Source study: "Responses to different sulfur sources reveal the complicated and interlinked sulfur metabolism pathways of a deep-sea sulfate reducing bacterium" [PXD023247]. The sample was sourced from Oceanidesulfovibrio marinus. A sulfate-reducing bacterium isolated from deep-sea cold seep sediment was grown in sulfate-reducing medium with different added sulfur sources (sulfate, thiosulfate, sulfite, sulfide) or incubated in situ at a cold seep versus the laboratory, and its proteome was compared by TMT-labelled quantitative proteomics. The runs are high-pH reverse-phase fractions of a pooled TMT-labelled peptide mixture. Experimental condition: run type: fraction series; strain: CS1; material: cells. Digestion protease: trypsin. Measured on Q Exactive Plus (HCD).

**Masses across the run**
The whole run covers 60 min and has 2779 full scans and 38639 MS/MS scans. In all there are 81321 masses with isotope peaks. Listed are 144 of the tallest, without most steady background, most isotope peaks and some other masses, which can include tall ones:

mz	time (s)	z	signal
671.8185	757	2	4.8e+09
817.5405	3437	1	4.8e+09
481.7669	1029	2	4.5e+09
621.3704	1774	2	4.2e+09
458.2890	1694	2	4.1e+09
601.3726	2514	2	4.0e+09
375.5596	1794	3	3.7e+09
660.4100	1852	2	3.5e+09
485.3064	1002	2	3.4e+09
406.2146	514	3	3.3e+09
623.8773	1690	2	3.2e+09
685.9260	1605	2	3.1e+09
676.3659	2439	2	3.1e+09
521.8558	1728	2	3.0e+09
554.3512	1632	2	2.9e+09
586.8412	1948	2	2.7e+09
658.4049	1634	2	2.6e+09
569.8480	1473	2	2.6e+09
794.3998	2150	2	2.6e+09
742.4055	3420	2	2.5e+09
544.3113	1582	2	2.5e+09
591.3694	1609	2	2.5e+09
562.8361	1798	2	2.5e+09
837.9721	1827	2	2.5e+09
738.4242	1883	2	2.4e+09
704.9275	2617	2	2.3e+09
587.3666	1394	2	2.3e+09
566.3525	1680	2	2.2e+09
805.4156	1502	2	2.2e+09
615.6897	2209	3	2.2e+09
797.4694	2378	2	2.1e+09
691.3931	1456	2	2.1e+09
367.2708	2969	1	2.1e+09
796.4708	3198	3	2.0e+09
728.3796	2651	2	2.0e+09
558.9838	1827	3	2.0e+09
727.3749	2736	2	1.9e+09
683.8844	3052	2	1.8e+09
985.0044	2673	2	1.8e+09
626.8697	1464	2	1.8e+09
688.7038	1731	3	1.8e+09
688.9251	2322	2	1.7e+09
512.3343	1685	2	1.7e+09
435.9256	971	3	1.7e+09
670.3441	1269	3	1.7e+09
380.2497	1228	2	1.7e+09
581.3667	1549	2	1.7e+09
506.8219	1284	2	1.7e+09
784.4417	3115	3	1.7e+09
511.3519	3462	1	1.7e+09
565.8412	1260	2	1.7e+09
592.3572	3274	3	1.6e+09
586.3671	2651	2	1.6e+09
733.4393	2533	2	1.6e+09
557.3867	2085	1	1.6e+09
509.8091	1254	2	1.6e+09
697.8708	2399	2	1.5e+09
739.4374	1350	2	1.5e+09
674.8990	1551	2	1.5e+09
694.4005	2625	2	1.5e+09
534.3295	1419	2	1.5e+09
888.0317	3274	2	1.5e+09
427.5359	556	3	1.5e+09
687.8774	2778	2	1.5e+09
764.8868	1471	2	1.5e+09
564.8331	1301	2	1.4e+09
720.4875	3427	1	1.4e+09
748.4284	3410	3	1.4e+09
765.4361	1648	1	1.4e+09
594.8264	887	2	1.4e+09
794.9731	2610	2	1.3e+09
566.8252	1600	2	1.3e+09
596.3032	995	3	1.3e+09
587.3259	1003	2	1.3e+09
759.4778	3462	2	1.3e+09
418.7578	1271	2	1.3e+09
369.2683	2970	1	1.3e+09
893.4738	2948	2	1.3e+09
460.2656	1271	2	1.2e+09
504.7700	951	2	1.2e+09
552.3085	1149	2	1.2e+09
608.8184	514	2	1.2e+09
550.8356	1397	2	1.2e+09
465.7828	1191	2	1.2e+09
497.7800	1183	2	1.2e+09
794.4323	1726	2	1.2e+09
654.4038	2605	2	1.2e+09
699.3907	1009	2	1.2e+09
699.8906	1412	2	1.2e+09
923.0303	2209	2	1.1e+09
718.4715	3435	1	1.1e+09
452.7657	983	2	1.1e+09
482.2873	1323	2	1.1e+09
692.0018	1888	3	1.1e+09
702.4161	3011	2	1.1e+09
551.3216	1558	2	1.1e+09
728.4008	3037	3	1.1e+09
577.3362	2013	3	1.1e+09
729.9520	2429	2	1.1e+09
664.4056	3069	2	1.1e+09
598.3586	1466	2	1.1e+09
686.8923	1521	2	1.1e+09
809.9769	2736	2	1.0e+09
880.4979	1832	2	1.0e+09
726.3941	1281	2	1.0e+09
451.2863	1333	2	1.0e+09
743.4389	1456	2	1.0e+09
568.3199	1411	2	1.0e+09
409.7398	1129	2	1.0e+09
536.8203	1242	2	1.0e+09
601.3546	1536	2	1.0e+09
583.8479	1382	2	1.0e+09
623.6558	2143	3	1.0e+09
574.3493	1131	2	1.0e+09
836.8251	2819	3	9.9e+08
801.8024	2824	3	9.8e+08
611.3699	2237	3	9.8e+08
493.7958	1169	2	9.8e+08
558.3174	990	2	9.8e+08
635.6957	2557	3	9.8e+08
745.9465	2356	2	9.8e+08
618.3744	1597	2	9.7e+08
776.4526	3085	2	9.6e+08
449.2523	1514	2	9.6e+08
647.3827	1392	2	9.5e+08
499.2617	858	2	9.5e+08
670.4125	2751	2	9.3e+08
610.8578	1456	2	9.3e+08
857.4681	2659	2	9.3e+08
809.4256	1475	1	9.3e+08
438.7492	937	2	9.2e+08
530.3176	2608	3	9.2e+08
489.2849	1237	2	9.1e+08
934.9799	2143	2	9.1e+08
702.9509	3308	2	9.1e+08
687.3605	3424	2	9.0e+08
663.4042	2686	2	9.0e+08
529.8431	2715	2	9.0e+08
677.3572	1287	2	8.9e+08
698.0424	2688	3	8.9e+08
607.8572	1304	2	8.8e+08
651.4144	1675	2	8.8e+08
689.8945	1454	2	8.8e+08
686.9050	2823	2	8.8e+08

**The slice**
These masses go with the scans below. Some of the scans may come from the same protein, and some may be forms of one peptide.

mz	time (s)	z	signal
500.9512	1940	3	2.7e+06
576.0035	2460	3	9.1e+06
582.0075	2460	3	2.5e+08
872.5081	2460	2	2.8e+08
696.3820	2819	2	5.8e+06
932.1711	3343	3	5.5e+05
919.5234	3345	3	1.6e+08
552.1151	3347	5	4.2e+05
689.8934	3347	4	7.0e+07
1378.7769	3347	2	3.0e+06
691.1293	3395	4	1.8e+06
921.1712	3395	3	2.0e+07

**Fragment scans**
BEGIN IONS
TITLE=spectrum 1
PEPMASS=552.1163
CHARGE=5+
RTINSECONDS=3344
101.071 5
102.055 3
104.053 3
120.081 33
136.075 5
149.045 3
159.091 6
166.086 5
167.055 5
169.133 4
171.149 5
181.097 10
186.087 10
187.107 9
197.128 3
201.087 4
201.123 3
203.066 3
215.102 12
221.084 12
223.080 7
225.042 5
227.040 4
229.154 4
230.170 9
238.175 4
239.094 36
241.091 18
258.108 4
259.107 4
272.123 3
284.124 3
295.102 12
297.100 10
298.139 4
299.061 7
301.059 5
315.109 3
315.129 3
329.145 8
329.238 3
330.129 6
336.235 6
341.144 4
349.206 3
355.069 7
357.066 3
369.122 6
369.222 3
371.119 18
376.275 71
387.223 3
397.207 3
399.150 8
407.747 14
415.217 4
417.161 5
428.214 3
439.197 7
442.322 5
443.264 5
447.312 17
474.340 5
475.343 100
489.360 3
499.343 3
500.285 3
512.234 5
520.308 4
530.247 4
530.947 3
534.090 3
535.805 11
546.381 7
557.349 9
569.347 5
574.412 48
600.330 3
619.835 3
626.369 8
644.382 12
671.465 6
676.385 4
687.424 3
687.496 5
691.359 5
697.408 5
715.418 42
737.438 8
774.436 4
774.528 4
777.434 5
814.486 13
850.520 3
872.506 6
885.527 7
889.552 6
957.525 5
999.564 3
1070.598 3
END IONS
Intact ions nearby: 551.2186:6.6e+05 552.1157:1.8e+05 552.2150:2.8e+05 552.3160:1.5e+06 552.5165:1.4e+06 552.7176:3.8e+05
Assignment: (tmt)-VLDSAVANAEQLGGVDVDSLVVK(tmt)
Est. probability: 99%
Matched peaks: y1 at 376.275 | y2 at 475.343 | y2²⁺ at 238.175 | y3 at 574.412 | y4 at 687.496 | y5 at 774.528 | y6 at 889.552 | b1 at 329.238 | b2 at 442.322 | b3 at 557.349 | b4 at 644.382 | b5 at 715.418 | b6 at 814.486 | b7 at 885.527 | b8 at 999.564 | b9 at 1070.598 | b4-H2O at 626.369 | b5-H2O at 697.408 | a5 at 687.424 | int(GVD) at 272.123 | int(NAE) at 315.129 | int(AEQ) at 329.145 | int(DVD) at 330.129 | int(VDSL) at 415.217 | int(DVDS) at 417.161 | int(EQLG) at 428.214 | imm. Q at 101.071 | imm. E at 102.055 | intact tag at 230.170

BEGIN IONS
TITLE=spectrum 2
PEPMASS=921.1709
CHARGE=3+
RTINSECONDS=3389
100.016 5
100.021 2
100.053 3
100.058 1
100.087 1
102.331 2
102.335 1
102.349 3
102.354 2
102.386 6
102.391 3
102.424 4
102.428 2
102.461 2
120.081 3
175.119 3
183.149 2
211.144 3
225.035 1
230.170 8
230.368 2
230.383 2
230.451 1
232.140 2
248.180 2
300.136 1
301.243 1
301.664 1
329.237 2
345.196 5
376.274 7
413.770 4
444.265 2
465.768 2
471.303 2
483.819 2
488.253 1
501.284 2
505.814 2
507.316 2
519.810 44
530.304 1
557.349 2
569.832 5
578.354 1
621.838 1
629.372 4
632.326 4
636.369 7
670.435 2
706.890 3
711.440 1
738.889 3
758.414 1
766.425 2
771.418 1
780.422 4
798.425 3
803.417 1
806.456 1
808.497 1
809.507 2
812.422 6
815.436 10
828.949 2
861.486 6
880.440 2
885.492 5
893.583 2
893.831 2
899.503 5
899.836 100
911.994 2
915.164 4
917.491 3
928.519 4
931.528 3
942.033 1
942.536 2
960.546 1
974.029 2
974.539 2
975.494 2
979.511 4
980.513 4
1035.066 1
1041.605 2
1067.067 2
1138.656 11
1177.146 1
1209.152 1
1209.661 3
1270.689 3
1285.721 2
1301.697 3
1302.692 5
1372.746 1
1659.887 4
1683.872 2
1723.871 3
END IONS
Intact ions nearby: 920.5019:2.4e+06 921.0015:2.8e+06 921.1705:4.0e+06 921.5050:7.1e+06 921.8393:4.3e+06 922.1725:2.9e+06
Assignment: (tmt)-DVLIRPDGM(ox)FSFPLIGEVQAVGR
Est. probability: 99%
Matched peaks: y1 at 175.119 | y2 at 232.140 | y5 at 530.304 | y6 at 629.372 | y7 at 758.414 | y8 at 815.436 | y9 at 928.519 | y10 at 1041.605 | y11 at 1138.656 | y11²⁺ at 569.832 | y12 at 1285.721 | y13 at 1372.746 | y16 at 1723.871 | y22²⁺ at 1209.152 | b1 at 345.196 | b2 at 444.265 | b3 at 557.349 | b4 at 670.435 | b5²⁺ at 413.770 | b7²⁺ at 519.810 | b9²⁺ at 621.838 | b11²⁺ at 738.889 | b12²⁺ at 812.422 | b14²⁺ at 917.491 | b15²⁺ at 974.029 | b17²⁺ at 1067.067 | y16-CH4SO at 1659.887 | y22-CH4SO²⁺ at 1177.146 | b5-NH3 at 809.507 | b12-H2O²⁺ at 803.417 | p-CH4SO³⁺ at 899.836 | p-H2O³⁺ at 915.164 | imm. F at 120.081 | intact tag at 230.170 | b15²⁺ 13C at 974.539 | y22²⁺ 13C at 1209.661
Apparently also in the isolation window: (tmt)-VGMDTFVPWAMK(tmt) [z=2] - y1 at 376.274 | y2 at 507.316 | y3 at 578.354 | b4 at 632.326 | y5 at 861.486 | b6 at 880.440 | y6 at 960.546 | b7 at 979.511

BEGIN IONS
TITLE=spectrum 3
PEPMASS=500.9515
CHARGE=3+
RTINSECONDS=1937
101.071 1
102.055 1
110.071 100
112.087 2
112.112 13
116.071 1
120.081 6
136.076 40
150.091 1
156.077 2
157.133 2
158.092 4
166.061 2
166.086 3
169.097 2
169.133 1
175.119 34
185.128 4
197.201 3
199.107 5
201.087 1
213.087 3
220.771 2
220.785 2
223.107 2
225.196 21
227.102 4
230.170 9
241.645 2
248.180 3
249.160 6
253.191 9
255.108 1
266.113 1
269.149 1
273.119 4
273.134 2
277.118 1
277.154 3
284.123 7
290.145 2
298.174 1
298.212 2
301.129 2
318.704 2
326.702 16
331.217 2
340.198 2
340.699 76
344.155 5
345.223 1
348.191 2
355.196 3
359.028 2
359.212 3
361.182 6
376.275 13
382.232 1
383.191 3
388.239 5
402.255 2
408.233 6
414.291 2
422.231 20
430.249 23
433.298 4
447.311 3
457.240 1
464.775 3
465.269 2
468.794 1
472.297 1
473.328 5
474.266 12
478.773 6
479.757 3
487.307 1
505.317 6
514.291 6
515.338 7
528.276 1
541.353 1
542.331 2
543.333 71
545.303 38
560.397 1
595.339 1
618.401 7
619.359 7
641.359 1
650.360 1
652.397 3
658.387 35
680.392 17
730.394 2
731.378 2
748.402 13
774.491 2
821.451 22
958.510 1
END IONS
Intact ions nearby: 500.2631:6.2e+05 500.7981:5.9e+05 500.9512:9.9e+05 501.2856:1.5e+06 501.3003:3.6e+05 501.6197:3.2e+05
Assignment: (tmt)-EAIHYLAIADR
Est. probability: 99%
Matched peaks: y1 at 175.119 | y2 at 290.145 | y3 at 361.182 | y4 at 474.266 | y5 at 545.303 | y6 at 658.387 | y7 at 821.451 | y8 at 958.510 | y8²⁺ at 479.757 | b1 at 359.212 | b2 at 430.249 | b3 at 543.333 | b4 at 680.392 | b4²⁺ at 340.699 | b5²⁺ at 422.231 | b6²⁺ at 478.773 | b7²⁺ at 514.291 | y1-NH3 at 158.092 | y2-NH3 at 273.119 | y3-NH3 at 344.155 | y4-NH3 at 457.240 | y5-NH3 at 528.276 | y6-NH3 at 641.359 | a1 at 331.217 | a2 at 402.255 | a3 at 515.338 | a4 at 652.397 | int(AI-CO) at 157.133 | int(AI) at 185.128 | int(YL-CO) at 249.160 | int(HY-CO) at 273.134 | int(YL) at 277.154 | int(LAI) at 298.212 | int(HY) at 301.129 | int(YLA) at 348.191 | imm. E at 102.055 | imm. H at 110.071 | imm. R-NH3 at 112.087 | imm. Y at 136.076 | intact tag at 230.170

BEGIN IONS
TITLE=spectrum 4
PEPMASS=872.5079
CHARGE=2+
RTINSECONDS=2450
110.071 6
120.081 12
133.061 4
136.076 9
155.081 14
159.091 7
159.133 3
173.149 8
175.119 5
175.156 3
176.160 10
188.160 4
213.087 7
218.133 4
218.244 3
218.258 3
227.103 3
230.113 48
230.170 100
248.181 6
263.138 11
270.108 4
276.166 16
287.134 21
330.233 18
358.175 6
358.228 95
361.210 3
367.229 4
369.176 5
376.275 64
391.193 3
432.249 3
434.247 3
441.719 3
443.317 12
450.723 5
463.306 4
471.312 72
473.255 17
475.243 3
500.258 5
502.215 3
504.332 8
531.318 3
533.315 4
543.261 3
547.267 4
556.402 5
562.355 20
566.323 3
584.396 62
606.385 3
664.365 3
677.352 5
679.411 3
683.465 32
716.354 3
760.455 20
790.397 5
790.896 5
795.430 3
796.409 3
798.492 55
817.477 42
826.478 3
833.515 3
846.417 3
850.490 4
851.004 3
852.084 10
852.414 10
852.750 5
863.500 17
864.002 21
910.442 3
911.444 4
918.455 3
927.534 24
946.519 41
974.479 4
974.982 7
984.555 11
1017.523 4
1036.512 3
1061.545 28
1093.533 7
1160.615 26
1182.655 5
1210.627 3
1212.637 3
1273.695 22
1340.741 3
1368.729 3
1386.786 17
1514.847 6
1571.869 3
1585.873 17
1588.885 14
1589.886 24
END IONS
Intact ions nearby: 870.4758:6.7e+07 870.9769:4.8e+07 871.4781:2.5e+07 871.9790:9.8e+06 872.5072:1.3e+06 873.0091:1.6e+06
Assignment: (tmt)-QIIVDEGPTWK(tmt)
Est. probability: 99%
Matched peaks: y1 at 376.275 | y2 at 562.355 | y4 at 760.455 | y5 at 817.477 | y6 at 946.519 | y7 at 1061.545 | y8 at 1160.615 | y9 at 1273.695 | y10 at 1386.786 | b1 at 358.228 | b2 at 471.312 | b3 at 584.396 | b4 at 683.465 | b5 at 798.492 | b6 at 927.534 | b7 at 984.555 | b9 at 1182.655 | b10 at 1368.729 | a1 at 330.233 | a2 at 443.317 | a3 at 556.402 | a10 at 1340.741 | p-H2O²⁺ at 863.500 | int(GP) at 155.081 | imm. W at 159.091 | intact tag at 230.170 | p-H2O²⁺ 13C at 864.002

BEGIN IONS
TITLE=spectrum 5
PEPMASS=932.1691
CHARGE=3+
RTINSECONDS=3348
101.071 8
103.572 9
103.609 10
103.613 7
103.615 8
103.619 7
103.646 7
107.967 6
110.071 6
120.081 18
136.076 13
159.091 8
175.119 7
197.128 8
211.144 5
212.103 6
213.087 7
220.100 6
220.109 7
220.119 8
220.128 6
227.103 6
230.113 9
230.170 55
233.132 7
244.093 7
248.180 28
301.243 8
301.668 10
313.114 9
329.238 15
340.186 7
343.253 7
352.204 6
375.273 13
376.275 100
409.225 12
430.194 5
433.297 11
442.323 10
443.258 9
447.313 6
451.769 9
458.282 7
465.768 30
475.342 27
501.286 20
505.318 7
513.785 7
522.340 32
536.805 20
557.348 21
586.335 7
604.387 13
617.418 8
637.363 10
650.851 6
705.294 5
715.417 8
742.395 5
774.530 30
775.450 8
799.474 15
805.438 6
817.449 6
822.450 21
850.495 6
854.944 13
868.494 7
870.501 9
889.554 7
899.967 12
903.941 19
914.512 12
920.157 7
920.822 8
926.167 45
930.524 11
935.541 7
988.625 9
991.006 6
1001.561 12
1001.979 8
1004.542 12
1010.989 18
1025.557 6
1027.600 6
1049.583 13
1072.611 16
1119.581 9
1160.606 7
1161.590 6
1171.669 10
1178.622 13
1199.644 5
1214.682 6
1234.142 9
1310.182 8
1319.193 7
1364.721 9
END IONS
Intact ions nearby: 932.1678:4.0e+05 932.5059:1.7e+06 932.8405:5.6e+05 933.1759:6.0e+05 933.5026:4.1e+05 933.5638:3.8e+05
Against scan 1, this peptide measures about 37.94 Da heavier. The peaks in common include scan 1's b1, b2, b3, b5, y1, y2, y5 and y6.
Assignment: (tmt)-VLDSAVANAEQLGGVDVDSLVVK(tmt), carrying a calcium ion in place of two protons (+37.947 Da) at an undetermined site
Est. probability: 90%
Matched peaks: y1 at 376.275 | y2 at 475.342 | y5 at 774.530 | y6 at 889.554 | y7 at 988.625 | y17²⁺ at 991.006 | y20²⁺ at 1119.581 | b1 at 329.238 | b2 at 442.323 | b3 at 557.348 | b5 at 715.417 | b10 at 1199.644 | a1 at 301.243 | p-H2O³⁺ at 926.167 | imm. Q at 101.071 | intact tag at 230.170

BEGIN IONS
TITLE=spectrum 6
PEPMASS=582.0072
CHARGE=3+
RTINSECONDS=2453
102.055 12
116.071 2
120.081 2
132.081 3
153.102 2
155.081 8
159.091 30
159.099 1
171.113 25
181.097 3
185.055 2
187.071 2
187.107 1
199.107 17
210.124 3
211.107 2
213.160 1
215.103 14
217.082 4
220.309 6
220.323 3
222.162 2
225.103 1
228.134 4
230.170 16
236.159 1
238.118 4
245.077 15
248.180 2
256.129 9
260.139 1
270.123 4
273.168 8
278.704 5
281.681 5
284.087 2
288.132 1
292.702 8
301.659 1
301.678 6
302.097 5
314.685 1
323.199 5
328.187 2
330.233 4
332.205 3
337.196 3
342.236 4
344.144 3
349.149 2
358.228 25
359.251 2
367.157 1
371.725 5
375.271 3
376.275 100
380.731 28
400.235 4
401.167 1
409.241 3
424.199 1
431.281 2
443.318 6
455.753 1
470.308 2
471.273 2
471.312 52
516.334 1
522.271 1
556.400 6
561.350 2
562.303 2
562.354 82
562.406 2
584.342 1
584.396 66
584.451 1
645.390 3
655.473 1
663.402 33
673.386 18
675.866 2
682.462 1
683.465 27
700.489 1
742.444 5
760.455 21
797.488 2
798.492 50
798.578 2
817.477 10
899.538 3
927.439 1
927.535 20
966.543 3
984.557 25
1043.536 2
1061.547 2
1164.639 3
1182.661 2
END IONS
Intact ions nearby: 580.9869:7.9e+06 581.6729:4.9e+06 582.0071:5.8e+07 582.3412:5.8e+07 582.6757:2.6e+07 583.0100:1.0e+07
Same neutral mass as scan 4, at another charge and at about the same time. Shared peaks include that scan's b6, b7, b9, y1, y2, y4, y5 and y7.
Assignment: (tmt)-QIIVDEGPTWK(tmt)
Est. probability: 99%
Matched peaks: y1 at 376.275 | y2 at 562.354 | y2²⁺ at 281.681 | y3 at 663.402 | y3²⁺ at 332.205 | y4 at 760.455 | y4²⁺ at 380.731 | y5 at 817.477 | y5²⁺ at 409.241 | y7 at 1061.547 | b1 at 358.228 | b2 at 471.312 | b3 at 584.396 | b4 at 683.465 | b5 at 798.492 | b6 at 927.535 | b7 at 984.557 | b9 at 1182.661 | y1-NH3 at 359.251 | y2-NH3²⁺ at 273.168 | y3-H2O at 645.390 | y3-H2O²⁺ at 323.199 | y4-H2O at 742.444 | y4-H2O²⁺ at 371.725 | y5-H2O²⁺ at 400.235 | y7-H2O at 1043.536 | y7-H2O²⁺ at 522.271 | b7-H2O at 966.543 | b9-H2O at 1164.639 | a1 at 330.233 | a2 at 443.318 | a3 at 556.400 | a4 at 655.473 | a6 at 899.538 | int(GP) at 155.081 | int(PT-CO) at 171.113 | int(PT-H2O) at 181.097 | int(EG) at 187.071 | int(VD-CO) at 187.107 | int(PT) at 199.107 | int(IV) at 213.160 | int(VD) at 215.103 | int(DE-CO) at 217.082 | int(GPT-H2O) at 238.118 | int(DE) at 245.077 | int(GPT) at 256.129 | int(TW-CO) at 260.139 | int(TW-H2O) at 270.123 | int(DEG-H2O) at 284.087 | int(TW) at 288.132 | int(DEG) at 302.097 | int(IVD) at 328.187 | int(VDE) at 344.144 | int(VDEG) at 401.167 | imm. E at 102.055 | imm. W at 159.091 | intact tag at 230.170

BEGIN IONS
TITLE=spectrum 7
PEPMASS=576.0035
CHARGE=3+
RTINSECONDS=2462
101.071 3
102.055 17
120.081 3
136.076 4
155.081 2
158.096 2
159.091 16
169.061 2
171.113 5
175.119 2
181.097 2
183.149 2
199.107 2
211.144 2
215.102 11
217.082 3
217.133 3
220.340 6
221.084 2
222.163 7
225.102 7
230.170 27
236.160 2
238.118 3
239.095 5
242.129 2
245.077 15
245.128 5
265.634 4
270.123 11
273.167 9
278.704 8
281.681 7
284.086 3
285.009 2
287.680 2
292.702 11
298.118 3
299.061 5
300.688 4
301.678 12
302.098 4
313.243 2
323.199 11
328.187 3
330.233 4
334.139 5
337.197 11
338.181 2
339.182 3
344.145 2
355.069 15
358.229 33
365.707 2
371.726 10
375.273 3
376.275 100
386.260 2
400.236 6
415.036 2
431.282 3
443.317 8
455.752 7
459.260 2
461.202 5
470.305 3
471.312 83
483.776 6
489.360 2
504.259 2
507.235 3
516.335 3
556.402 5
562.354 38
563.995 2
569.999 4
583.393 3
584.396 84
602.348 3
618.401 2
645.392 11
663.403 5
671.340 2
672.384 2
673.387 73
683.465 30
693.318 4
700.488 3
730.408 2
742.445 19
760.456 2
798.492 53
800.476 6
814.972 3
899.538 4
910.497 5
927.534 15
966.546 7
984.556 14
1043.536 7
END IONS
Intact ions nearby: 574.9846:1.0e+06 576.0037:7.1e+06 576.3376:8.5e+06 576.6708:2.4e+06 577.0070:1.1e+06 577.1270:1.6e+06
Against scan 6, the neutral mass is about 18.01 Da lighter. Shared peaks include that scan's b3, b4, b5, b6, b7, y1, y2 and y2²⁺. Shifted by that mass, divided by the ion's charge: that scan's y3 to 645.392, y3²⁺ to 323.199, y4 to 742.445, y4²⁺ to 371.726, y5²⁺ to 400.236.
Assignment: (tmt)-QIIVDEGPT(-h2o)WK(tmt)
Est. probability: 85%
Matched peaks: y1 at 376.275 | y2 at 562.354 | y2²⁺ at 281.681 | y3 at 645.392 | y3²⁺ at 323.199 | y4 at 742.445 | y4²⁺ at 371.726 | y5²⁺ at 400.236 | y7 at 1043.536 | b1 at 358.229 | b2 at 471.312 | b3 at 584.396 | b4 at 683.465 | b5 at 798.492 | b6 at 927.534 | b7 at 984.556 | y2-NH3²⁺ at 273.167 | y6-H2O²⁺ at 455.752 | b7-H2O at 966.546 | a1 at 330.233 | a2 at 443.317 | a3 at 556.402 | a6 at 899.538 | p-H2O³⁺ at 569.999 | int(GP) at 155.081 | int(PT(-h2o)) at 181.097 | int(VD) at 215.102 | int(DE-CO) at 217.082 | int(GPT(-h2o)) at 238.118 | int(T(-h2o)W-CO) at 242.129 | int(DE) at 245.077 | int(T(-h2o)W) at 270.123 | int(DEG-H2O) at 284.086 | int(DEG) at 302.098 | int(IVD) at 328.187 | int(VDE) at 344.145 | imm. Q at 101.071 | imm. E at 102.055 | imm. W at 159.091 | intact tag at 230.170

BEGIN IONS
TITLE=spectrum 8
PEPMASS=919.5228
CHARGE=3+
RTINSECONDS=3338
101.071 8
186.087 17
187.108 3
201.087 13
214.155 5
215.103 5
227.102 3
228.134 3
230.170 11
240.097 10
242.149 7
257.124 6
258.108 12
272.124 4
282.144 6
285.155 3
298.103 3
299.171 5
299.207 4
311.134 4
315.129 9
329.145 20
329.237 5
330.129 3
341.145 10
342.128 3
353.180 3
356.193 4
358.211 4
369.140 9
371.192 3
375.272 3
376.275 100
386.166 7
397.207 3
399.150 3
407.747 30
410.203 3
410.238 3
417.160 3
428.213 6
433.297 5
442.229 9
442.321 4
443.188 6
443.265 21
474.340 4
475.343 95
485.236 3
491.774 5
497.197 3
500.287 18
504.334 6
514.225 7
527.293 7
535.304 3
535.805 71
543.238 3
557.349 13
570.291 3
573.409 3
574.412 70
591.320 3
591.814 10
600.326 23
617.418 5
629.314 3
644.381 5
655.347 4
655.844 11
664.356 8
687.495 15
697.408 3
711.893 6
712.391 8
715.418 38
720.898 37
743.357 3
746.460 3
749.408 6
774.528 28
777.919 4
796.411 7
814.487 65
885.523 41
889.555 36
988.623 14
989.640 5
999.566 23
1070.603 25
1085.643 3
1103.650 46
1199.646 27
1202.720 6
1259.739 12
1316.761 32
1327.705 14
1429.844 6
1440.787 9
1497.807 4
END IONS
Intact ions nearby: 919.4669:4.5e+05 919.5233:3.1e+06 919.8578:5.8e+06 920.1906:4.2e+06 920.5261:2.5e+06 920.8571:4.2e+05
Same neutral mass as scan 1, in a different charge state and at about the same time. The peaks in common include that scan's b8, b9, y1, y2, y3, y4, y5 and y6.
Assignment: (tmt)-VLDSAVANAEQLGGVDVDSLVVK(tmt)
Est. probability: 99%
Matched peaks: y1 at 376.275 | y2 at 475.343 | y3 at 574.412 | y4 at 687.495 | y5 at 774.528 | y6 at 889.555 | y7 at 988.623 | y8 at 1103.650 | y9 at 1202.720 | y10 at 1259.739 | y11 at 1316.761 | y12 at 1429.844 | b1 at 329.237 | b2 at 442.321 | b3 at 557.349 | b4 at 644.381 | b5 at 715.418 | b6 at 814.487 | b7 at 885.523 | b8 at 999.566 | b9 at 1070.603 | b10 at 1199.646 | b11 at 1327.705 | b12 at 1440.787 | b13 at 1497.807 | y8-H2O at 1085.643 | b5-H2O at 697.408 | int(AN) at 186.087 | int(VD-CO) at 187.108 | int(AE) at 201.087 | int(QL-CO) at 214.155 | int(VD) at 215.103 | int(LGG) at 228.134 | int(EQ-H2O) at 240.097 | int(QL) at 242.149 | int(ANA) at 257.124 | int(EQ) at 258.108 | int(GVD) at 272.124 | int(VAN) at 285.155 | int(QLG) at 299.171 | int(AEQ-H2O) at 311.134 | int(NAE) at 315.129 | int(AEQ) at 329.145 | int(DVD) at 330.129 | int(EQL-H2O) at 353.180 | int(AVAN) at 356.193 | int(EQL) at 371.192 | int(ANAE) at 386.166 | int(DVDS) at 417.160 | int(EQLG) at 428.213 | int(AEQL) at 442.229 | int(NAEQ) at 443.188 | imm. Q at 101.071 | intact tag at 230.170

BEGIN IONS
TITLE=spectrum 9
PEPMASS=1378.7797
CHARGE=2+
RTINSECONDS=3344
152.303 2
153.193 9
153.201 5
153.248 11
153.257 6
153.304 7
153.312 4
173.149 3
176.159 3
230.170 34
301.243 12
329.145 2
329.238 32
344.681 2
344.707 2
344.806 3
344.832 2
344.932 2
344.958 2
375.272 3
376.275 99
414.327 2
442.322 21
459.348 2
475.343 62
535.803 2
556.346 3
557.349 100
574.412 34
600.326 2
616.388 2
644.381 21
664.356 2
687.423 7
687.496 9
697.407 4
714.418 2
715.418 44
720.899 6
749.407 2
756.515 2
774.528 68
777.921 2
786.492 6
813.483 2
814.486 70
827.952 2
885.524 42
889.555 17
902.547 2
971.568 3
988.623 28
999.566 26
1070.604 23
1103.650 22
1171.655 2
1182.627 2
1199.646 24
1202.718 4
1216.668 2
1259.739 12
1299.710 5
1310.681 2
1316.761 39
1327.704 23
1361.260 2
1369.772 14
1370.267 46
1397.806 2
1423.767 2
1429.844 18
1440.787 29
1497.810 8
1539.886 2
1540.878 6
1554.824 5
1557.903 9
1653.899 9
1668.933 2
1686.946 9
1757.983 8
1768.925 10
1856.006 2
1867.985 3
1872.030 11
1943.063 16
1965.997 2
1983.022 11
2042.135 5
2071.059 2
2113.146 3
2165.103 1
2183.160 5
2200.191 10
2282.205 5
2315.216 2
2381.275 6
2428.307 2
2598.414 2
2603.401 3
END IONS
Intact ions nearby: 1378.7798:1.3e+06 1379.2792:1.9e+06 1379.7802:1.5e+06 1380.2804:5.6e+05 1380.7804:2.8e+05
Same neutral mass as scan 1, in a different charge state and at about the same time. Recurring here: scan 1's b8, b9, y1, y2, y3, y4, y5 and y6.
Assignment: (tmt)-VLDSAVANAEQLGGVDVDSLVVK(tmt)
Est. probability: 99%
Matched peaks: y1 at 376.275 | y2 at 475.343 | y3 at 574.412 | y4 at 687.496 | y5 at 774.528 | y6 at 889.555 | y7 at 988.623 | y8 at 1103.650 | y9 at 1202.718 | y10 at 1259.739 | y11 at 1316.761 | y12 at 1429.844 | y13 at 1557.903 | y14 at 1686.946 | y15 at 1757.983 | y16 at 1872.030 | y17 at 1943.063 | y18 at 2042.135 | y20 at 2200.191 | y21 at 2315.216 | y22 at 2428.307 | b1 at 329.238 | b2 at 442.322 | b3 at 557.349 | b4 at 644.381 | b5 at 715.418 | b6 at 814.486 | b7 at 885.524 | b8 at 999.566 | b9 at 1070.604 | b10 at 1199.646 | b11 at 1327.704 | b12 at 1440.787 | b13 at 1497.810 | b14 at 1554.824 | b15 at 1653.899 | b16 at 1768.925 | b17 at 1867.985 | b18 at 1983.022 | b21 at 2282.205 | b22 at 2381.275 | y5-H2O at 756.515 | y13-H2O at 1539.886 | y13-NH3 at 1540.878 | y14-H2O at 1668.933 | b5-H2O at 697.407 | b10-NH3 at 1182.627 | b11-NH3 at 1310.681 | b12-NH3 at 1423.767 | b18-NH3 at 1965.997 | a1 at 301.243 | a2 at 414.327 | a4 at 616.388 | a5 at 687.423 | a6 at 786.492 | a8 at 971.568 | a10 at 1171.655 | a11 at 1299.710 | p-H2O²⁺ at 1369.772 | p-NH3²⁺ at 1370.267 | int(AEQ) at 329.145 | intact tag at 230.170

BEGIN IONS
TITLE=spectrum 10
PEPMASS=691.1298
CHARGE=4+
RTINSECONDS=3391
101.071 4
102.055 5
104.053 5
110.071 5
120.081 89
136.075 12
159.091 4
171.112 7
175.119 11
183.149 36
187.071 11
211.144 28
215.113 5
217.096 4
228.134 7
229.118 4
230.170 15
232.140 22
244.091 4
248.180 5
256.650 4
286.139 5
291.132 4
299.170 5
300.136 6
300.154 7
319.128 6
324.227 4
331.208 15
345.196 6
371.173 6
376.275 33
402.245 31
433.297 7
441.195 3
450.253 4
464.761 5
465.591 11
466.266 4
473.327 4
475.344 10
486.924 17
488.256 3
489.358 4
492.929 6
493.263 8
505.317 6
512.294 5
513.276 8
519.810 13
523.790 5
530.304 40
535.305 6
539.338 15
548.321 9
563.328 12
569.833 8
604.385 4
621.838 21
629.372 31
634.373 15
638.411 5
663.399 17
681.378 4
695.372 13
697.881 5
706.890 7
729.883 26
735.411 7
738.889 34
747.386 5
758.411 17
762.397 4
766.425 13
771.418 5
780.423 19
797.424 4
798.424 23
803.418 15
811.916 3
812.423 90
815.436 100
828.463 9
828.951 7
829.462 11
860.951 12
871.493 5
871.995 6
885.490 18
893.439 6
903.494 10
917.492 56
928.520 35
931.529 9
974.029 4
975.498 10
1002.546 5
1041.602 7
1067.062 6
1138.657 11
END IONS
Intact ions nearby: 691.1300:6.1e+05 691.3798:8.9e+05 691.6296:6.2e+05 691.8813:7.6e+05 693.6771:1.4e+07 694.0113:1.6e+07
The same neutral mass as scan 2, at another charge and at about the same time. Shared peaks include scan 2's y5, y6, y7, y8, y9, y10, y11 and y11²⁺.
Assignment: (tmt)-DVLIRPDGM(ox)FSFPLIGEVQAVGR
Est. probability: 99%
Matched peaks: y1 at 175.119 | y2 at 232.140 | y3 at 331.208 | y4 at 402.245 | y5 at 530.304 | y6 at 629.372 | y7 at 758.411 | y8 at 815.436 | y9 at 928.520 | y9²⁺ at 464.761 | y10 at 1041.602 | y11 at 1138.657 | y11²⁺ at 569.833 | b1 at 345.196 | b7²⁺ at 519.810 | b8²⁺ at 548.321 | b9²⁺ at 621.838 | b10²⁺ at 695.372 | b11²⁺ at 738.889 | b12²⁺ at 812.423 | b13²⁺ at 860.951 | b14²⁺ at 917.492 | b15²⁺ at 974.029 | b16²⁺ at 1002.546 | b17²⁺ at 1067.062 | y2-NH3 at 215.113 | y5-NH3 at 513.276 | y8-H2O at 797.424 | y10-H2O²⁺ at 512.294 | b3-H2O at 539.338 | b11-H2O²⁺ at 729.883 | b12-H2O²⁺ at 803.418 | int(IG) at 171.112 | int(PL-CO) at 183.149 | int(GE) at 187.071 | int(PL) at 211.144 | int(VQ) at 228.134 | int(EV) at 229.118 | int(GEV) at 286.139 | int(VQA) at 299.170 | int(IGE) at 300.154 | int(PLI) at 324.227 | imm. Q at 101.071 | imm. E at 102.055 | imm. M at 104.053 | imm. F at 120.081 | intact tag at 230.170

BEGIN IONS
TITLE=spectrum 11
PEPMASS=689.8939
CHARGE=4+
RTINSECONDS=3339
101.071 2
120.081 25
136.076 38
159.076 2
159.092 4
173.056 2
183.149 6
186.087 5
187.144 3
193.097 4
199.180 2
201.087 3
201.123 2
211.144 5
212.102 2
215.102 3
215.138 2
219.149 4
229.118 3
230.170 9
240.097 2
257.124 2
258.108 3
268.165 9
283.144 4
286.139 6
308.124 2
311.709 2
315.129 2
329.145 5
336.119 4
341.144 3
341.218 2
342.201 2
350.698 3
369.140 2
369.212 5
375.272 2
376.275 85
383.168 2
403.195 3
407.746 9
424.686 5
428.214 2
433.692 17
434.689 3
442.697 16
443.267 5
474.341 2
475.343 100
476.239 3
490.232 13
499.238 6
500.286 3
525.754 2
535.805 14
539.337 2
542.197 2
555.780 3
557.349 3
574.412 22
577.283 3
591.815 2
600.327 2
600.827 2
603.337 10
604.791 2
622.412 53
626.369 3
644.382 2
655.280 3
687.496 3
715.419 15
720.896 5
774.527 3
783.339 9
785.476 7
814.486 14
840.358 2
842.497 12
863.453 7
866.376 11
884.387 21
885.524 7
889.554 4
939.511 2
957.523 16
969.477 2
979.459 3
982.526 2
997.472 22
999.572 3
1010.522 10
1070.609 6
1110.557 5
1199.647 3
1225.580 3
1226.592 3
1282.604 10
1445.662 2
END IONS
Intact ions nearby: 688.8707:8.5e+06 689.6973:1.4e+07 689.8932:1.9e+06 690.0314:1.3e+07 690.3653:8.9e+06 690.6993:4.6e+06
Same neutral mass as scan 8, at another charge and at about the same time. The peaks in common include scan 8's b9, b10, y1, y2, y3, y4, y5 and y6.
Assignment: (tmt)-VLDSAVANAEQLGGVDVDSLVVK(tmt)
Est. probability: 99%
Matched peaks: y1 at 376.275 | y2 at 475.343 | y3 at 574.412 | y4 at 687.496 | y5 at 774.527 | y6 at 889.554 | b3 at 557.349 | b4 at 644.382 | b5 at 715.419 | b6 at 814.486 | b7 at 885.524 | b8 at 999.572 | b9 at 1070.609 | b10 at 1199.647 | b3-H2O at 539.337 | b4-H2O at 626.369 | int(ANA) at 257.124 | int(NAE) at 315.129 | int(AEQ) at 329.145 | int(EQLG) at 428.214 | imm. Q at 101.071 | intact tag at 230.170

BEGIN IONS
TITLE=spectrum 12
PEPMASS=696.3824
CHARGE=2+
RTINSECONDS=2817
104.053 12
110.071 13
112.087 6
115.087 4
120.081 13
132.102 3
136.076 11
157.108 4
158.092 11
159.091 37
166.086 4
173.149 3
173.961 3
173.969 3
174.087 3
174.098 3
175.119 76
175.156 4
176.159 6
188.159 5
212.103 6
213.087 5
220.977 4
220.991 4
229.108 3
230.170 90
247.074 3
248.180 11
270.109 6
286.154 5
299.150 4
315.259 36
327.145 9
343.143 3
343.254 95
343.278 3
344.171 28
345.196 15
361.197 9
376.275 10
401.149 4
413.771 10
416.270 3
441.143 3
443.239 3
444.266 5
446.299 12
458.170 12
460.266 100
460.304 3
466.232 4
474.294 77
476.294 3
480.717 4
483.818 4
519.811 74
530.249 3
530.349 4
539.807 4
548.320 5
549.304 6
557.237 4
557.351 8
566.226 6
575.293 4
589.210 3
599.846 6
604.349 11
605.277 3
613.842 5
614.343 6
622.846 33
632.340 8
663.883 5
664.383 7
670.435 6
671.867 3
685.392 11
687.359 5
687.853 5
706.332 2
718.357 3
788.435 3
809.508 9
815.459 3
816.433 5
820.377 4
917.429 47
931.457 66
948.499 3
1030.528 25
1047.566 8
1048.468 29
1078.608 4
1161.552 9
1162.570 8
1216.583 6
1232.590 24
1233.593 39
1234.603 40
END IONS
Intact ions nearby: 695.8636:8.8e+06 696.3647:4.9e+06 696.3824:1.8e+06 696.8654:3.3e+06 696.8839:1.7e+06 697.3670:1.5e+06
Compared with scan 10, this peptide measures about 1369.74 Da lighter. Recurring here: that scan's b1, b7²⁺ and b8²⁺.
Assignment: (tmt)-DVLIRPDGMF
Est. probability: 99%
Matched peaks: y1 at 166.086 | y5 at 566.226 | y8 at 948.499 | y9 at 1047.566 | b1 at 345.196 | b2 at 444.266 | b3 at 557.351 | b4 at 670.435 | b5²⁺ at 413.771 | b7²⁺ at 519.811 | b8²⁺ at 548.320 | b9²⁺ at 613.842 | y9-NH3 at 1030.528 | b5-NH3 at 809.508 | b8-NH3 at 1078.608 | b8-NH3²⁺ at 539.807 | a2 at 416.270 | int(PDG) at 270.109 | int(PDGM) at 401.149 | imm. M at 104.053 | imm. R-NH3 at 112.087 | imm. F at 120.081 | intact tag at 230.170 | b9²⁺ 13C at 614.343

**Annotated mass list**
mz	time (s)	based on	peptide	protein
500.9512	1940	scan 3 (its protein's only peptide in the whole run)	(tmt)-EAIHYLAIADR	Tetratricopeptide repeat-containing protein (A0ABX6NBN5) (rests on one peptide)
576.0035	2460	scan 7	(tmt)-QIIVDEGPT(-h2o)WK(tmt)	rplV
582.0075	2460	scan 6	(tmt)-QIIVDEGPTWK(tmt)	rplV
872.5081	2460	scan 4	(tmt)-QIIVDEGPTWK(tmt)	rplV
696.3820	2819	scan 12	(tmt)-DVLIRPDGMF	Polysaccharide export protein (A0A6P1ZE79)
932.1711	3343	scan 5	(tmt)-VLDSAVANAEQLGGVDVDSLVVK(tmt) with a calcium ion in place of two protons (+37.947 Da); the site is not settled	rplV
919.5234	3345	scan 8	(tmt)-VLDSAVANAEQLGGVDVDSLVVK(tmt)	rplV
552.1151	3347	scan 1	(tmt)-VLDSAVANAEQLGGVDVDSLVVK(tmt)	rplV
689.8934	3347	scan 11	(tmt)-VLDSAVANAEQLGGVDVDSLVVK(tmt)	rplV
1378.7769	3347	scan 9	(tmt)-VLDSAVANAEQLGGVDVDSLVVK(tmt)	rplV
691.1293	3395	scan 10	(tmt)-DVLIRPDGM(ox)FSFPLIGEVQAVGR	Polysaccharide export protein (A0A6P1ZE79)
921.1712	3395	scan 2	(tmt)-DVLIRPDGM(ox)FSFPLIGEVQAVGR	Polysaccharide export protein (A0A6P1ZE79)

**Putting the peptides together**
- Scans 1, 4, 5, 6, 7, 8, 9 and 11: 2 peptides of Large ribosomal subunit protein uL22 (rplV, A0A6P1ZEH5). These scans cover residues 50-83 of its 113 residues.
- Scans 2, 10 and 12: 2 peptides of Polysaccharide export protein (DQK91_20355, A0A6P1ZE79). These scans cover residues 63-85 of its 198 residues.